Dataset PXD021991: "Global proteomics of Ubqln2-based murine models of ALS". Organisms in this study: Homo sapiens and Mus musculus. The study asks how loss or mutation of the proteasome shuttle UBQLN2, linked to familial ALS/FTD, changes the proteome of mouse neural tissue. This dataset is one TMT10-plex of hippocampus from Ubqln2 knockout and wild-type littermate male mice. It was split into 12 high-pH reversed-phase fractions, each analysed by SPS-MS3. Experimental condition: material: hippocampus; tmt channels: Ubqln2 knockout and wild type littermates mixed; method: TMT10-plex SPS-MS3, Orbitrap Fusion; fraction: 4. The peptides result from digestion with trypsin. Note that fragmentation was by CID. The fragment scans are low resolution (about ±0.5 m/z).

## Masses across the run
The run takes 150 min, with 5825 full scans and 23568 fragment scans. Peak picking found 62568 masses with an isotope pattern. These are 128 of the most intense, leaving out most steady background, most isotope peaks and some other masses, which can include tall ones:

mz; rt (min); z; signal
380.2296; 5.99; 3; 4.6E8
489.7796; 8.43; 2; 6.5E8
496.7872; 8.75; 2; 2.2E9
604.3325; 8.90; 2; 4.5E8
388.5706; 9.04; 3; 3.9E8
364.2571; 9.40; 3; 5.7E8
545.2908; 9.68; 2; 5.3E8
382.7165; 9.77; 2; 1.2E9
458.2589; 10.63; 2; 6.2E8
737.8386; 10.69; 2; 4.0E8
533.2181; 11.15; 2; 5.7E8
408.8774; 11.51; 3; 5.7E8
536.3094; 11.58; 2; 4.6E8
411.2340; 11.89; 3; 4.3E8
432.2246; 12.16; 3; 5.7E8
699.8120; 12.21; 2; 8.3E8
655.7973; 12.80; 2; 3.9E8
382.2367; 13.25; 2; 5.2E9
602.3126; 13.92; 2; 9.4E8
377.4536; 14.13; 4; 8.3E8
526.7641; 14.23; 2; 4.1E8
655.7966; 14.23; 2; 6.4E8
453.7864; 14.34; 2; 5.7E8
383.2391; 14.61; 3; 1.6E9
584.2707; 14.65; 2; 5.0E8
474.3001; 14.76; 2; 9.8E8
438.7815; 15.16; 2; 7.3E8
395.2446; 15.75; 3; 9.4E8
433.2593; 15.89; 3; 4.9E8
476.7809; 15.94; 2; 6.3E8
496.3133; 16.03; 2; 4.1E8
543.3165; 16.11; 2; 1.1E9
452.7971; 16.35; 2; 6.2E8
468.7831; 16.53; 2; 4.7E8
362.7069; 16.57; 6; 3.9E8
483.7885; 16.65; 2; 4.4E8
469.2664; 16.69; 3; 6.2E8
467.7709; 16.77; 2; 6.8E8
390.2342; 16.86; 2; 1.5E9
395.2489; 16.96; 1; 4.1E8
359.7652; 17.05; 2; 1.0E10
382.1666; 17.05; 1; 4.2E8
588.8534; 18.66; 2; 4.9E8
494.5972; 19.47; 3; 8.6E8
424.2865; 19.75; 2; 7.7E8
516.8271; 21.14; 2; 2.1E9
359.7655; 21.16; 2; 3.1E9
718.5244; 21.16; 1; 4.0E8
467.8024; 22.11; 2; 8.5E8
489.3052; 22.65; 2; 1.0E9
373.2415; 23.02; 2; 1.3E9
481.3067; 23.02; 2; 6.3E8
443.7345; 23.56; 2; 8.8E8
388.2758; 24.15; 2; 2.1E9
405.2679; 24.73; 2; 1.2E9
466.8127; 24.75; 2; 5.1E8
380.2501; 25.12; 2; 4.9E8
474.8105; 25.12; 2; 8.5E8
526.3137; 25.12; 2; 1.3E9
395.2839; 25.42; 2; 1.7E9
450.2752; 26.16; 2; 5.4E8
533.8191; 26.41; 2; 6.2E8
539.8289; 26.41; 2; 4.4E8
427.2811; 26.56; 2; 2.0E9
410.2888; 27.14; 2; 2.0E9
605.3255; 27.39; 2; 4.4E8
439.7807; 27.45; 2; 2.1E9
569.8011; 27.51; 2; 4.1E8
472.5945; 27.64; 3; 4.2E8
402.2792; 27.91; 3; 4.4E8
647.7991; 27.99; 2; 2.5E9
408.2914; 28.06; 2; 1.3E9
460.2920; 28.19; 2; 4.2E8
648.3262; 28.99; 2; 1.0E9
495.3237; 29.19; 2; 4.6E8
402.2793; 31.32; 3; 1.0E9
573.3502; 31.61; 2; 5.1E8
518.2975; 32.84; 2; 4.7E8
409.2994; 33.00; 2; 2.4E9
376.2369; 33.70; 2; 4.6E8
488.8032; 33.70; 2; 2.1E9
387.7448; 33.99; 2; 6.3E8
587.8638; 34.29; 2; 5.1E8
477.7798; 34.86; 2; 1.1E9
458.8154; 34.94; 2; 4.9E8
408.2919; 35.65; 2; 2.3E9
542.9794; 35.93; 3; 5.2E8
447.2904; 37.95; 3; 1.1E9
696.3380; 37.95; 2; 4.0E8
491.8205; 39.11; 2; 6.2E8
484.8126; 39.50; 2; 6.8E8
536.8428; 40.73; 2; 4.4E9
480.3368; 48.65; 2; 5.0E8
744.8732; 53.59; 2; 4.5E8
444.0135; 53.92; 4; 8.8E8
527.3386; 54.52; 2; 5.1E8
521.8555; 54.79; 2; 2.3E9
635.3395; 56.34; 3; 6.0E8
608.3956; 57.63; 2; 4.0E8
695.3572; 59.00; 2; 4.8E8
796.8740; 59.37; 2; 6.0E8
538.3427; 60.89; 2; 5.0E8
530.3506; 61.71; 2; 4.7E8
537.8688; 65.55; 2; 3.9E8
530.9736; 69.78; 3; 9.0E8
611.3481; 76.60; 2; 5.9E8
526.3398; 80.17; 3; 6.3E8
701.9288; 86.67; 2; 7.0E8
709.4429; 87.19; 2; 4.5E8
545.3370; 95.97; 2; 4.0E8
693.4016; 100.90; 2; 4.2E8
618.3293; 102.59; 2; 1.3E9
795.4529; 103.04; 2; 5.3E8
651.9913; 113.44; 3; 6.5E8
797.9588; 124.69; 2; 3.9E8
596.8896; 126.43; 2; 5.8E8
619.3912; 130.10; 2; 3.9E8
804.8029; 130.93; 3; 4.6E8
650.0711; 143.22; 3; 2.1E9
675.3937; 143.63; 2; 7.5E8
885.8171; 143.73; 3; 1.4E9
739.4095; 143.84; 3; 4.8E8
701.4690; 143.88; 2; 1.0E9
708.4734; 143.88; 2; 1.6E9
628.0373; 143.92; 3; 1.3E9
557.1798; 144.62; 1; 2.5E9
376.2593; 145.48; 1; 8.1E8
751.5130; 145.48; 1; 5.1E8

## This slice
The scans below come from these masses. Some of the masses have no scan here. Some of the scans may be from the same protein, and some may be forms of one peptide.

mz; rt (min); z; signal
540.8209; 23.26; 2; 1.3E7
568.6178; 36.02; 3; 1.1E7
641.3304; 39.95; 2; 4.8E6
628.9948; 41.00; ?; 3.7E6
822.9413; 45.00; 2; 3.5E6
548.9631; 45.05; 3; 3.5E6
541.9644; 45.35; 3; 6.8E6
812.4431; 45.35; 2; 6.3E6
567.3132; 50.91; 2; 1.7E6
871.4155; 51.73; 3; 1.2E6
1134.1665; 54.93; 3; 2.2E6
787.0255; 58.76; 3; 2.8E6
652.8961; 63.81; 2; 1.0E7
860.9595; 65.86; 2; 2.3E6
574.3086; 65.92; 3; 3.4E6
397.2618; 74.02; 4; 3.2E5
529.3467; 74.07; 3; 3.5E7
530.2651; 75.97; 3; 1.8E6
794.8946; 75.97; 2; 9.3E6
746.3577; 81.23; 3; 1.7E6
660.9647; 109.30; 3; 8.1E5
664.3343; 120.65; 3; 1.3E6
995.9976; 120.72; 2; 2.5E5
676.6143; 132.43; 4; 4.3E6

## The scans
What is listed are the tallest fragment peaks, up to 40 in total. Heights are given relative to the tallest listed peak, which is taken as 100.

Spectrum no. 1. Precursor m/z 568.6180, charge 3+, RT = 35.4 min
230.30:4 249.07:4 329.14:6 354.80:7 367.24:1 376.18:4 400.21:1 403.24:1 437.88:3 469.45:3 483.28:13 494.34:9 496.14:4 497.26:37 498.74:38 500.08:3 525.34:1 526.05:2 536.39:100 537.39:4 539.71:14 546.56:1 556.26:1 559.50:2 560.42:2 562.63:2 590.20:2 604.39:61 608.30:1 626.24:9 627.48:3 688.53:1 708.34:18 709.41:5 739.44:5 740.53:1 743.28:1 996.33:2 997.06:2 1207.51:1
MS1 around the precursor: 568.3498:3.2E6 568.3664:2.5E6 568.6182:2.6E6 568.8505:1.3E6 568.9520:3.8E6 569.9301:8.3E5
Fragment ions:
329.14,y3+ +PGR
400.21,y4+ +A
497.26,y5+ +P
626.24,y6+ +E
739.44,y7+ +L
996.33,y9+ +PC[+57.0215]
498.74,y9++
496.14,b2+ +[+229.1629]-HE
708.34,b4+ +PD
354.80,b4++
483.28,b6++ +PC[+57.0215]
539.71,b7++ +L
1207.51,b8+ +E
604.39,b8++
709.41,b4+ 13C
740.53,y7+ 13C
Match: [+229.1629]-HEPDPC[+57.0215]LEPAPGR, firm, 99%

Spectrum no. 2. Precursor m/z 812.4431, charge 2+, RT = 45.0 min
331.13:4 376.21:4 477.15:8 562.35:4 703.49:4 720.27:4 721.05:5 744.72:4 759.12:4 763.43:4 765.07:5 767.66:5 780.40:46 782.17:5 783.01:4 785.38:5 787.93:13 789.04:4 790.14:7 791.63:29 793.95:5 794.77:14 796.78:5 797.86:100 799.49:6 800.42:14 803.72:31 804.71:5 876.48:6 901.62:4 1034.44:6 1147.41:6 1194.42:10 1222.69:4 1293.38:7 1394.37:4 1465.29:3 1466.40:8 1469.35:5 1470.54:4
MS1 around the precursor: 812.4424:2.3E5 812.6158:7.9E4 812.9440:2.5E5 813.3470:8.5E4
Fragment ions:
376.21,y1+ +K[+229.1629]
477.15,y2+ +T
720.27,y4+ +NE
1034.44,y7+ +SNI
1194.42,y8+ +C[+57.0215]
331.13,b1+ +[+229.1629]-T
1147.41,b8+
803.72,p-H2O++
Match: [+229.1629]-TVC[+57.0215]SNINETK[+229.1629], firm, 99%

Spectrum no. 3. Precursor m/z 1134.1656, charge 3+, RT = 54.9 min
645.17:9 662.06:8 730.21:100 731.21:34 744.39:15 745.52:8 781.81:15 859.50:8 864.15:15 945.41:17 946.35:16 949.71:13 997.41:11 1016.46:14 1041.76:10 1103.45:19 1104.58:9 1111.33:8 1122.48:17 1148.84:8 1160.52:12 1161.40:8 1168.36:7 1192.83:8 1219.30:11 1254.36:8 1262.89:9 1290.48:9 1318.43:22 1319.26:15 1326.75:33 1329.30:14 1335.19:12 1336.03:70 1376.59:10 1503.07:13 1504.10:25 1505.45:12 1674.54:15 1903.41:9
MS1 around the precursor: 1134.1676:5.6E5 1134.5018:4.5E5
Fragment ions:
730.21,y6+
945.41,y9+ +SGA
1016.46,y10+ +A
1160.52,y12+ +GS
662.06,y13++ +Y
864.15,y17++
1041.76,y21++
1505.45,y30++
645.17,b4+
744.39,b5+ +V
859.50,b6+ +D
1318.43,b10+
1192.83,b21++
1336.03,b25++
1111.33,b19-H2O++
1326.75,b25-H2O++
1103.45,y11+ or b8+
731.21,y6+ 13C
745.52,b5+ 13C
1161.40,y12+ 13C
1319.26,b10+ 13C
Match: [+229.1629]-C[+57.0215]SPAVDEDSQGQGLNDSSYGSASGAPSQQDR picked at isotope +1, speculative, 35% or [+229.1629]-C[+57.0215]SPAVDEDSQGQGLN[+0.9840]DSSYGSASGAPSQQDR, speculative, 20% or [+229.1629]-C[+57.0215]SPAVDEDSQ[+0.9840]GQGLNDSSYGSASGAPSQQDR, speculative, 20% or [+229.1629]-C[+57.0215]SPAVDEDSQGQ[+0.9840]GLNDSSYGSASGAPSQQDR, speculative, 5%

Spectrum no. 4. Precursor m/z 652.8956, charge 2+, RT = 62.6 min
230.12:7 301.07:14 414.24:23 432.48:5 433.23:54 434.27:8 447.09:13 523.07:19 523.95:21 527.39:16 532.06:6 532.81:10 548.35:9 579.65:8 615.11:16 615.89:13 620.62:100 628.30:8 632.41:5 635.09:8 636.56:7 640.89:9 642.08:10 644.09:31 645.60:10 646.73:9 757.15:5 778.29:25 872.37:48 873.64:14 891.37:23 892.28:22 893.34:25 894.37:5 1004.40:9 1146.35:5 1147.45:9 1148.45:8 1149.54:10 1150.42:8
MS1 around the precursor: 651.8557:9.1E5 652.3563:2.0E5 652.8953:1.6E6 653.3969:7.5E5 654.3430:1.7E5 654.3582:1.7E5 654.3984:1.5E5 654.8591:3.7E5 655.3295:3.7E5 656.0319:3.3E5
Fragment ions:
433.23,y2+ +GK[+229.1629]
548.35,y3+ +D
778.29,y5+ +TE
891.37,y6+ +I
1004.40,y7+ +I
301.07,b1+ +[+229.1629]-A
414.24,b2+ +I
527.39,b3+ +I
628.30,b4+ +T
757.15,b5+ +E
872.37,b6+ +D
644.09,p-H2O++
434.27,y2+ 13C
Match: [+229.1629]-AIITEDGK[+229.1629], firm, 99%

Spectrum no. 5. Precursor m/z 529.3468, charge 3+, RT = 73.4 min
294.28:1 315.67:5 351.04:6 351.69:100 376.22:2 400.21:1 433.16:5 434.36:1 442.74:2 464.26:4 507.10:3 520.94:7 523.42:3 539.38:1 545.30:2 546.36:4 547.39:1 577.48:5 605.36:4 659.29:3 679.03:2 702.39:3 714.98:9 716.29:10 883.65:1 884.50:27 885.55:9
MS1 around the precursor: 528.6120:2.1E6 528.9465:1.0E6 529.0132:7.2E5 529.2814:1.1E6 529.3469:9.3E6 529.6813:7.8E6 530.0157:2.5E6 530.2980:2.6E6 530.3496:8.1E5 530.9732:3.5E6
Fragment ions:
376.22,y1+ +K[+229.1629]
433.16,y2+ +G
546.36,y3+ +L
659.29,y4+ +L
884.50,y6+ +PQ
702.39,b2+ +[+229.1629]-K[+229.1629]D
351.69,b2++
464.26,b4++ +PQ
520.94,b5++ +L
577.48,b6++ +L
523.42,p-H2O+++
547.39,y3+ 13C
885.55,y6+ 13C
Match: [+229.1629]-K[+229.1629]DPQLLGK[+229.1629], firm, 99%

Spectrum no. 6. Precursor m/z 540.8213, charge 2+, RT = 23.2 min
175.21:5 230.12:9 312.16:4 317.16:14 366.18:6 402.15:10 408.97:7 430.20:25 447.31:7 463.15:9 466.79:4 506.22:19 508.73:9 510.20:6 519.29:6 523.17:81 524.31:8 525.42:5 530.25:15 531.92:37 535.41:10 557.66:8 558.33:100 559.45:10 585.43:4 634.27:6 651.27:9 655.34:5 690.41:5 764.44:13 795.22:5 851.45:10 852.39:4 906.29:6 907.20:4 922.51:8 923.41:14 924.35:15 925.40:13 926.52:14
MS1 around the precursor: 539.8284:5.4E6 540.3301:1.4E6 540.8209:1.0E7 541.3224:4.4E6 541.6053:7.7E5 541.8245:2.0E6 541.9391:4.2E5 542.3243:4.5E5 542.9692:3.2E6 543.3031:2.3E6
Fragment ions:
175.21,y1+ +R
523.17,y5+
651.27,y6+ +Q
764.44,y7+ +L
317.16,b1+ +[+229.1629]-S
430.20,b2+ +L
558.33,b3+ +Q
655.34,b4+ +P
312.16,y3-NH3+
506.22,y5-NH3+
634.27,y6-NH3+
402.15,a2+
530.25,a3+
531.92,p-H2O++
524.31,y5+ 13C
559.45,b3+ 13C
Match: [+229.1629]-SLQPPPGR, firm, 99%

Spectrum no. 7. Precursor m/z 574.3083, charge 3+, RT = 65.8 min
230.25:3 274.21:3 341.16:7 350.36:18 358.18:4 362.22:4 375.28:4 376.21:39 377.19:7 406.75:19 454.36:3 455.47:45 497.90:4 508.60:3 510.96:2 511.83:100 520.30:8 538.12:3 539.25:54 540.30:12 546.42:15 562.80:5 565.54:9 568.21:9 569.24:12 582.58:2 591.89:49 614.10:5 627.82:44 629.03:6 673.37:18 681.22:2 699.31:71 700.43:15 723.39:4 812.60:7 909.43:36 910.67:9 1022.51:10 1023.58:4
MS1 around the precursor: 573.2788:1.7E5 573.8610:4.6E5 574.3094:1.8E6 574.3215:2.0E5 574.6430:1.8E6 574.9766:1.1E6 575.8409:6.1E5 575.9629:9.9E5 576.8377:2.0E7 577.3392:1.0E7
Fragment ions:
376.21,y1+ +K[+229.1629]
539.25,y2+ +Y
699.31,y3+ +C[+57.0215]
350.36,y3++
406.75,y4++ +L
569.24,b3+ +[+229.1629]-QPN
723.39,b5+ +PG
362.22,b5++
909.43,b7+ +GE
455.47,b7++
1022.51,b8+ +L
511.83,b8++
591.89,b9++ +C[+57.0215]
681.22,y3-H2O+
673.37,b10++ or y10-H2O++
377.19,y1+ 13C
540.30,y2+ 13C
700.43,y3+ 13C
1023.58,b8+ 13C
Match: [+229.1629]-QPNPGGELC[+57.0215]YK[+229.1629], firm, 99%

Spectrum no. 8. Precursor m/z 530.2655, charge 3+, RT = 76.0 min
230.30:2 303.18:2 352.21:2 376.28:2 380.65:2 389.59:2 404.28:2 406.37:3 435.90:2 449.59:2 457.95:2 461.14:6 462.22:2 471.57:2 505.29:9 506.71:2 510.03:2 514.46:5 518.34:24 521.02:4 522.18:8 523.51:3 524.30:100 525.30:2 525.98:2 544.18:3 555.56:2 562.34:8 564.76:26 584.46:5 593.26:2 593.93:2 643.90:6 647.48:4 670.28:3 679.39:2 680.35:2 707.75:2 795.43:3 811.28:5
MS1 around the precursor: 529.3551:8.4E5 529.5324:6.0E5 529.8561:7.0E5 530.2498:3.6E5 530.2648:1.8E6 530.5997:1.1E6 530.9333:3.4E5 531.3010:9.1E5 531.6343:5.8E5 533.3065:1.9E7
Fragment ions:
461.14,y5+
562.34,y6+ +T
811.28,b5+
449.59,b6++ +S
514.46,b7++ +E
564.76,b8++ +T
643.90,b10++ +GT
544.18,y6-H2O+
380.65,y8-H2O++
505.29,b7-H2O++
670.28,b11-H2O++
524.30,p-H2O+++
462.22,y5+ 13C
Match: [+229.1629]-FSEFASETGTAGR, firm, 99%

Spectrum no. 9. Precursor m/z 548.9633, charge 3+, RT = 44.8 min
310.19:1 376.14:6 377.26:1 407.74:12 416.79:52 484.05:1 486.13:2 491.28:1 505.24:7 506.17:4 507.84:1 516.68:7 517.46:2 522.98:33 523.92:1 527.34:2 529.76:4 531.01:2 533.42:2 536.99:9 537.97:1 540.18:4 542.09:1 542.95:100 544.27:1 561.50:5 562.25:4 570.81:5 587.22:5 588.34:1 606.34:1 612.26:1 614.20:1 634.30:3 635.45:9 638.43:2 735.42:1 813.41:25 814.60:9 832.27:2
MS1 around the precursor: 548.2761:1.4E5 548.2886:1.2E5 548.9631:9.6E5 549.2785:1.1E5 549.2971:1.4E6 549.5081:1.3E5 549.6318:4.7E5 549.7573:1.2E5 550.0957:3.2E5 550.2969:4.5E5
Fragment ions:
376.14,y1+ +K[+229.1629]
505.24,y2+ +E
634.30,y3+ +E
832.27,y5+ +PT
416.79,y5++
529.76,y7++ +PE
587.22,b3+ +[+229.1629]-EVE
813.41,b5+ +PE
570.81,b8++ +PTE
635.45,b9++ +E
542.95,p-H2O+++
377.26,y1+ 13C
588.34,b3+ 13C
814.60,b5+ 13C
Match: [+229.1629]-EVEPEPTEEK[+229.1629], firm, 99%

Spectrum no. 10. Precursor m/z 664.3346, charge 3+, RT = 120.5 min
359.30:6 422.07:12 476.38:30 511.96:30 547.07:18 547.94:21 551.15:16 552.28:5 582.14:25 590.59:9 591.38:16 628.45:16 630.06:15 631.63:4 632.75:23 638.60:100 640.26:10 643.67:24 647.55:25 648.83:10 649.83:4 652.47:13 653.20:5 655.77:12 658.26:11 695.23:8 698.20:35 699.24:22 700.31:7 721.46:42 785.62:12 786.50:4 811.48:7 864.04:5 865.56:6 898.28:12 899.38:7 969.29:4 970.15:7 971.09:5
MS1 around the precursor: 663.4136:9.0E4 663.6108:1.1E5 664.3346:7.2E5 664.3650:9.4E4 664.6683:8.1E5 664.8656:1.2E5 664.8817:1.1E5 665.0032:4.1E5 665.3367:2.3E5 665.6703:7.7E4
Fragment ions:
422.07,y3+ +C[+57.0215]SR
551.15,y4+ +E
698.20,y5+ +F
811.48,y6+ +L
898.28,y7+ +S
969.29,y8+ +A
648.83,y12++
359.30,b1+ +[+229.1629]-E
695.23,b5+
476.38,b8++ +ANA
590.59,b11++ +AAS
647.55,b12++ +L
785.62,b14++ +FE
865.56,b15++ +C[+57.0215]
638.60,b12-H2O++
511.96,b9++ or y9-H2O++
547.07,b10++ or y10-H2O++
658.26,p-H2O+++
552.28,y4+ 13C
899.38,y7+ 13C
Match: [+229.1629]-EPPAAANAAASLFEC[+57.0215]SR, firm, 99%

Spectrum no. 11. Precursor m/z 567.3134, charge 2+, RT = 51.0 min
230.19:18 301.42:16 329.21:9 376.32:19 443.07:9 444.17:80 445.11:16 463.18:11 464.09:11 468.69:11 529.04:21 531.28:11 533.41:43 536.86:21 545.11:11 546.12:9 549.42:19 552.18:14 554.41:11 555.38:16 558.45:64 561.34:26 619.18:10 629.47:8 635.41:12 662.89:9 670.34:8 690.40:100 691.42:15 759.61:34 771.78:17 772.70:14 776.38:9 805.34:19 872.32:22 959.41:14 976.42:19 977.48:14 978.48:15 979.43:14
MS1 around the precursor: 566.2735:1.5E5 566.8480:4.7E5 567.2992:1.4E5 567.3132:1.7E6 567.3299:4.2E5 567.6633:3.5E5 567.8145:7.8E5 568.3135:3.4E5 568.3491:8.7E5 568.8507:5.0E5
Fragment ions:
690.40,y6+
805.34,y7+ +D
329.21,b1+ +[+229.1629]-V
444.17,b2+ +D
531.28,b3+ +S
759.61,b5+ +PM
872.32,b6+ +L
959.41,b7+ +S
558.45,p-H2O++
445.11,b2+ 13C
691.42,y6+ 13C
Match: [+229.1629]-VDSPMLSR, firm, 98%

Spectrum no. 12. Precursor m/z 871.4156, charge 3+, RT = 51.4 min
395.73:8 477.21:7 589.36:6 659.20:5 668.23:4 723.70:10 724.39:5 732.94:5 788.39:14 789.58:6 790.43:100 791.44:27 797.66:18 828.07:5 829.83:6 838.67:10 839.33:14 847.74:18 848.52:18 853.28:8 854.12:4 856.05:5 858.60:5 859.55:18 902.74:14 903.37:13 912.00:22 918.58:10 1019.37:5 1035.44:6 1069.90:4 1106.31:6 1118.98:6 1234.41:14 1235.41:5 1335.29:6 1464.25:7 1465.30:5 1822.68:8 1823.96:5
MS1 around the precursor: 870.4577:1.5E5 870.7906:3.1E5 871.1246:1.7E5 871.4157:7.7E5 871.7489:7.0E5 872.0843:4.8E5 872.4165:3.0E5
Fragment ions:
477.21,y2+ +TK[+229.1629]
790.43,y5+ +PSE
395.73,y5++
918.58,y6+ +Q
1019.37,y7+ +T
1035.44,b7+
1106.31,b8+ +A
1234.41,b9+ +Q
1335.29,b10+ +T
668.23,b10++
732.94,b11++ +E
797.66,b12++ +E
847.74,b13++ +T
1822.68,b14+ +Q
912.00,b14++
589.36,y3-NH3+
659.20,b10-H2O++
723.70,b11-H2O++
788.39,b12-H2O++
902.74,b14-H2O++
838.67,b13-H2O++ or y13-NH3++
791.44,y5+ 13C
1235.41,b9+ 13C
Match: [+229.1629]-M[+15.9949]LDEEGDAQTEETQPSETK[+229.1629], firm, 99%

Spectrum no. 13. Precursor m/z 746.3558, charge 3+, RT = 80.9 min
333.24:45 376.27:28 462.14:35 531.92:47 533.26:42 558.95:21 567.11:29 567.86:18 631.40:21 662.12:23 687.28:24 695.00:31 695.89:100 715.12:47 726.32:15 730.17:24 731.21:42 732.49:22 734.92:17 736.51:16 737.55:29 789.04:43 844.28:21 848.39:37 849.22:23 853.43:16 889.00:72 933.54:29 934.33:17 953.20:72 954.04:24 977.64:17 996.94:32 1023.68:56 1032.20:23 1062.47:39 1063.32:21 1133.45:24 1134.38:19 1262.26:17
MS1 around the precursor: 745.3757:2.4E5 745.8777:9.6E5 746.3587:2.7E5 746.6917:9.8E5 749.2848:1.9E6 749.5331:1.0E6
Fragment ions:
333.24,y3+ +SAR
462.14,y4+ +E
533.26,y5+ +A
662.12,y6+ +E
848.39,y8+ +VS
687.28,b4+
933.54,b6+ +DM
1062.47,b7+ +E
531.92,b7++
1133.45,b8+ +A
631.40,b9++ +Q
953.20,b15++
996.94,b16++ +S
1032.20,b17++ +A
849.22,y8+ 13C
1063.32,b7+ 13C
1134.38,b8+ 13C
Match: [+229.1629]-SELQDMEAQQVSEAESAR, firm, 99%

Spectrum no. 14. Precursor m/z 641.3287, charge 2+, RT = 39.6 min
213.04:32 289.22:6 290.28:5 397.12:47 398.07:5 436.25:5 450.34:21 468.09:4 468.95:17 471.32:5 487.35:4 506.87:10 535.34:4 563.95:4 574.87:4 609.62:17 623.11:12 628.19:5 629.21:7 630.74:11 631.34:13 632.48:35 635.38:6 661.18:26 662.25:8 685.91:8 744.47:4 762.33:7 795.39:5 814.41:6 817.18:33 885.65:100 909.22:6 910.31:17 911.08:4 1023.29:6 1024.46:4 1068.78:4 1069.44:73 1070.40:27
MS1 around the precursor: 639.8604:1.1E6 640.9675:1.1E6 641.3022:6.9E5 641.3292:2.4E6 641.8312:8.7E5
Fragment ions:
213.04,y2+ +PP
397.12,y4+ +PS
468.09,y5+ +A
795.39,y8+ +PET
487.35,b2+ +[+229.1629]-QE
814.41,b5+ +PET
1069.44,b8+ +APS
632.48,p-H2O++
398.07,y4+ 13C
1070.40,b8+ 13C
Match: [+229.1629]-QEPETAPSPP, good, 85%

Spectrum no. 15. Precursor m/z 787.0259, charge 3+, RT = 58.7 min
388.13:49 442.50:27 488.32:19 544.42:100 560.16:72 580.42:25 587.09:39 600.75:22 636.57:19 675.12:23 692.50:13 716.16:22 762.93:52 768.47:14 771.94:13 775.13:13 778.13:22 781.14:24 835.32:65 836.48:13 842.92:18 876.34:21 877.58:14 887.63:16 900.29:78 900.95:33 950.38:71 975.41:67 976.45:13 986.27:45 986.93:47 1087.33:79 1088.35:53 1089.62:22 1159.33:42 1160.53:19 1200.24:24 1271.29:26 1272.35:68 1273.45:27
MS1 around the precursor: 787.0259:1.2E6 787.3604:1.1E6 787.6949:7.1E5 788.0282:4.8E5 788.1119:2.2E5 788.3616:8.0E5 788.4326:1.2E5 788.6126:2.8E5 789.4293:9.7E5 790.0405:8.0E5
Fragment ions:
388.13,y3+ +VNR
560.16,y5+ +GD
675.12,y6+ +N[+0.9840]
835.32,y7+ +C[+57.0215]
950.38,y8+ +D
1087.33,y9+ +H
544.42,y9++
1200.24,y10+ +L
600.75,y10++
1271.29,y11+ +A
692.50,y12++ +I
587.09,b3+ +[+229.1629]-NQD
716.16,b4+ +E
876.34,b5+ +C[+57.0215]
975.41,b6+ +V
488.32,b6++
1159.33,b8+ +IA
1272.35,b9+ +L
762.93,b11++ +HD
842.92,b12++ +C[+57.0215]
900.29,b13++ +N[+0.9840]
986.27,b15++ +GD
636.57,b9++ or y11++
781.14,p-H2O+++
836.48,y7+ 13C
976.45,b6+ 13C
1160.53,b8+ 13C
1273.45,b9+ 13C
Match: [+229.1629]-NQDEC[+57.0215]VIALHDC[+57.0215]N[+0.9840]GDVNR, firm, 99%

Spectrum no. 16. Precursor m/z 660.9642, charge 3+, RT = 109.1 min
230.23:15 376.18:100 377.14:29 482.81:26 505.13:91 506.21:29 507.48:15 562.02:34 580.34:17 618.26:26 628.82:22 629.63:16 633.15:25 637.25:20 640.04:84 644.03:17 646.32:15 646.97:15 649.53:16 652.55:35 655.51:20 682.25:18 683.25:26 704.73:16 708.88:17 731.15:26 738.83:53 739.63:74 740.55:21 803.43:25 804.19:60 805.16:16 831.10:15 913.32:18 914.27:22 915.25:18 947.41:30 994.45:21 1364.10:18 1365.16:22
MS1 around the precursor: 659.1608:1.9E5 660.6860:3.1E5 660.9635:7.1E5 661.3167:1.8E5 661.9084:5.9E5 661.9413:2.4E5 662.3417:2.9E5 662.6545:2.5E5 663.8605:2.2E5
Fragment ions:
376.18,y1+ +K[+229.1629]
505.13,y2+ +E
618.26,y3+ +L
804.19,y5+ +GE
913.32,b7+
507.48,b8++ +T
682.25,b11++ +YGE
738.83,b12++ +L
803.43,b13++ +E
580.34,b9-H2O++
377.14,y1+ 13C
506.21,y2+ 13C
805.16,y5+ 13C
Match: C[+57.0215]DYMDEVTYGELEK[+229.1629], good, 90%

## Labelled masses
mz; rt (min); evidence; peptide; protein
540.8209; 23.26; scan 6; [+229.1629]-SLQPPPGR; Brsk1
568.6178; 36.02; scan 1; [+229.1629]-HEPDPC[+57.0215]LEPAPGR; Brsk1
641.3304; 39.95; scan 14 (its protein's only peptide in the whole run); [+229.1629]-QEPETAPSPP; Mrps23 (rests on one peptide)
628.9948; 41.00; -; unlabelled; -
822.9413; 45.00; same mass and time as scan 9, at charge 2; [+229.1629]-EVEPEPTEEK[+229.1629]; Eif2s2
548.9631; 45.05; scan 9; [+229.1629]-EVEPEPTEEK[+229.1629]; Eif2s2
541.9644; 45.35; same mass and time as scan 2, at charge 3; [+229.1629]-TVC[+57.0215]SNINETK[+229.1629]; Prex1
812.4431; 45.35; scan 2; [+229.1629]-TVC[+57.0215]SNINETK[+229.1629]; Prex1
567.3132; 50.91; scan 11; [+229.1629]-VDSPMLSR; Brsk1
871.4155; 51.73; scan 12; [+229.1629]-M[+15.9949]LDEEGDAQTEETQPSETK[+229.1629]; Eif2s2
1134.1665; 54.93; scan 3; [+229.1629]-C[+57.0215]SPAVDEDSQGQGLNDSSYGSASGAPSQQDR picked at isotope +1 (only a guess); Prex1, if the peptide is right
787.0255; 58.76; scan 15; [+229.1629]-NQDEC[+57.0215]VIALHDC[+57.0215]N[+0.9840]GDVNR; Ubap2l
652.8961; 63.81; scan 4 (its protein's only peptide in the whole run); [+229.1629]-AIITEDGK[+229.1629]; Phlpp1 (rests on one peptide)
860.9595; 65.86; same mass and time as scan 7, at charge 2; [+229.1629]-QPNPGGELC[+57.0215]YK[+229.1629]; Ttll12
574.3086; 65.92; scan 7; [+229.1629]-QPNPGGELC[+57.0215]YK[+229.1629]; Ttll12
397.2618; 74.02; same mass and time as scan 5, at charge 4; [+229.1629]-K[+229.1629]DPQLLGK[+229.1629]; Gprin1
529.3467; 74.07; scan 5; [+229.1629]-K[+229.1629]DPQLLGK[+229.1629]; Gprin1
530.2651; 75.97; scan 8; [+229.1629]-FSEFASETGTAGR; Sptbn4
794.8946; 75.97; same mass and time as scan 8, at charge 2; [+229.1629]-FSEFASETGTAGR; Sptbn4
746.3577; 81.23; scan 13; [+229.1629]-SELQDMEAQQVSEAESAR; Golga5
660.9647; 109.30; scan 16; C[+57.0215]DYMDEVTYGELEK[+229.1629]; Hnrnpul2
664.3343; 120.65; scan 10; [+229.1629]-EPPAAANAAASLFEC[+57.0215]SR; Sptbn4
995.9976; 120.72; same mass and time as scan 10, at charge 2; [+229.1629]-EPPAAANAAASLFEC[+57.0215]SR; Sptbn4
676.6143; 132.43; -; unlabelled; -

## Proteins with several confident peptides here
- Scans 1, 6 and 11: 3 peptides of Serine/threonine-protein kinase BRSK1 (Brsk1, Q5RJI5). These scans cover residues 290-302, 382-389 and 743-750 of its 778 residues.
- Scans 8 and 10: 2 peptides of Spectrin beta chain (Sptbn4, Q8VIE5). These scans cover residues 36-52 and 1765-1777 of its 2561 residues.
- Scans 9 and 12: 2 peptides of Eukaryotic translation initiation factor 2 subunit 2 (Eif2s2, Q99L45). These scans cover residues 24-52 of its 331 residues.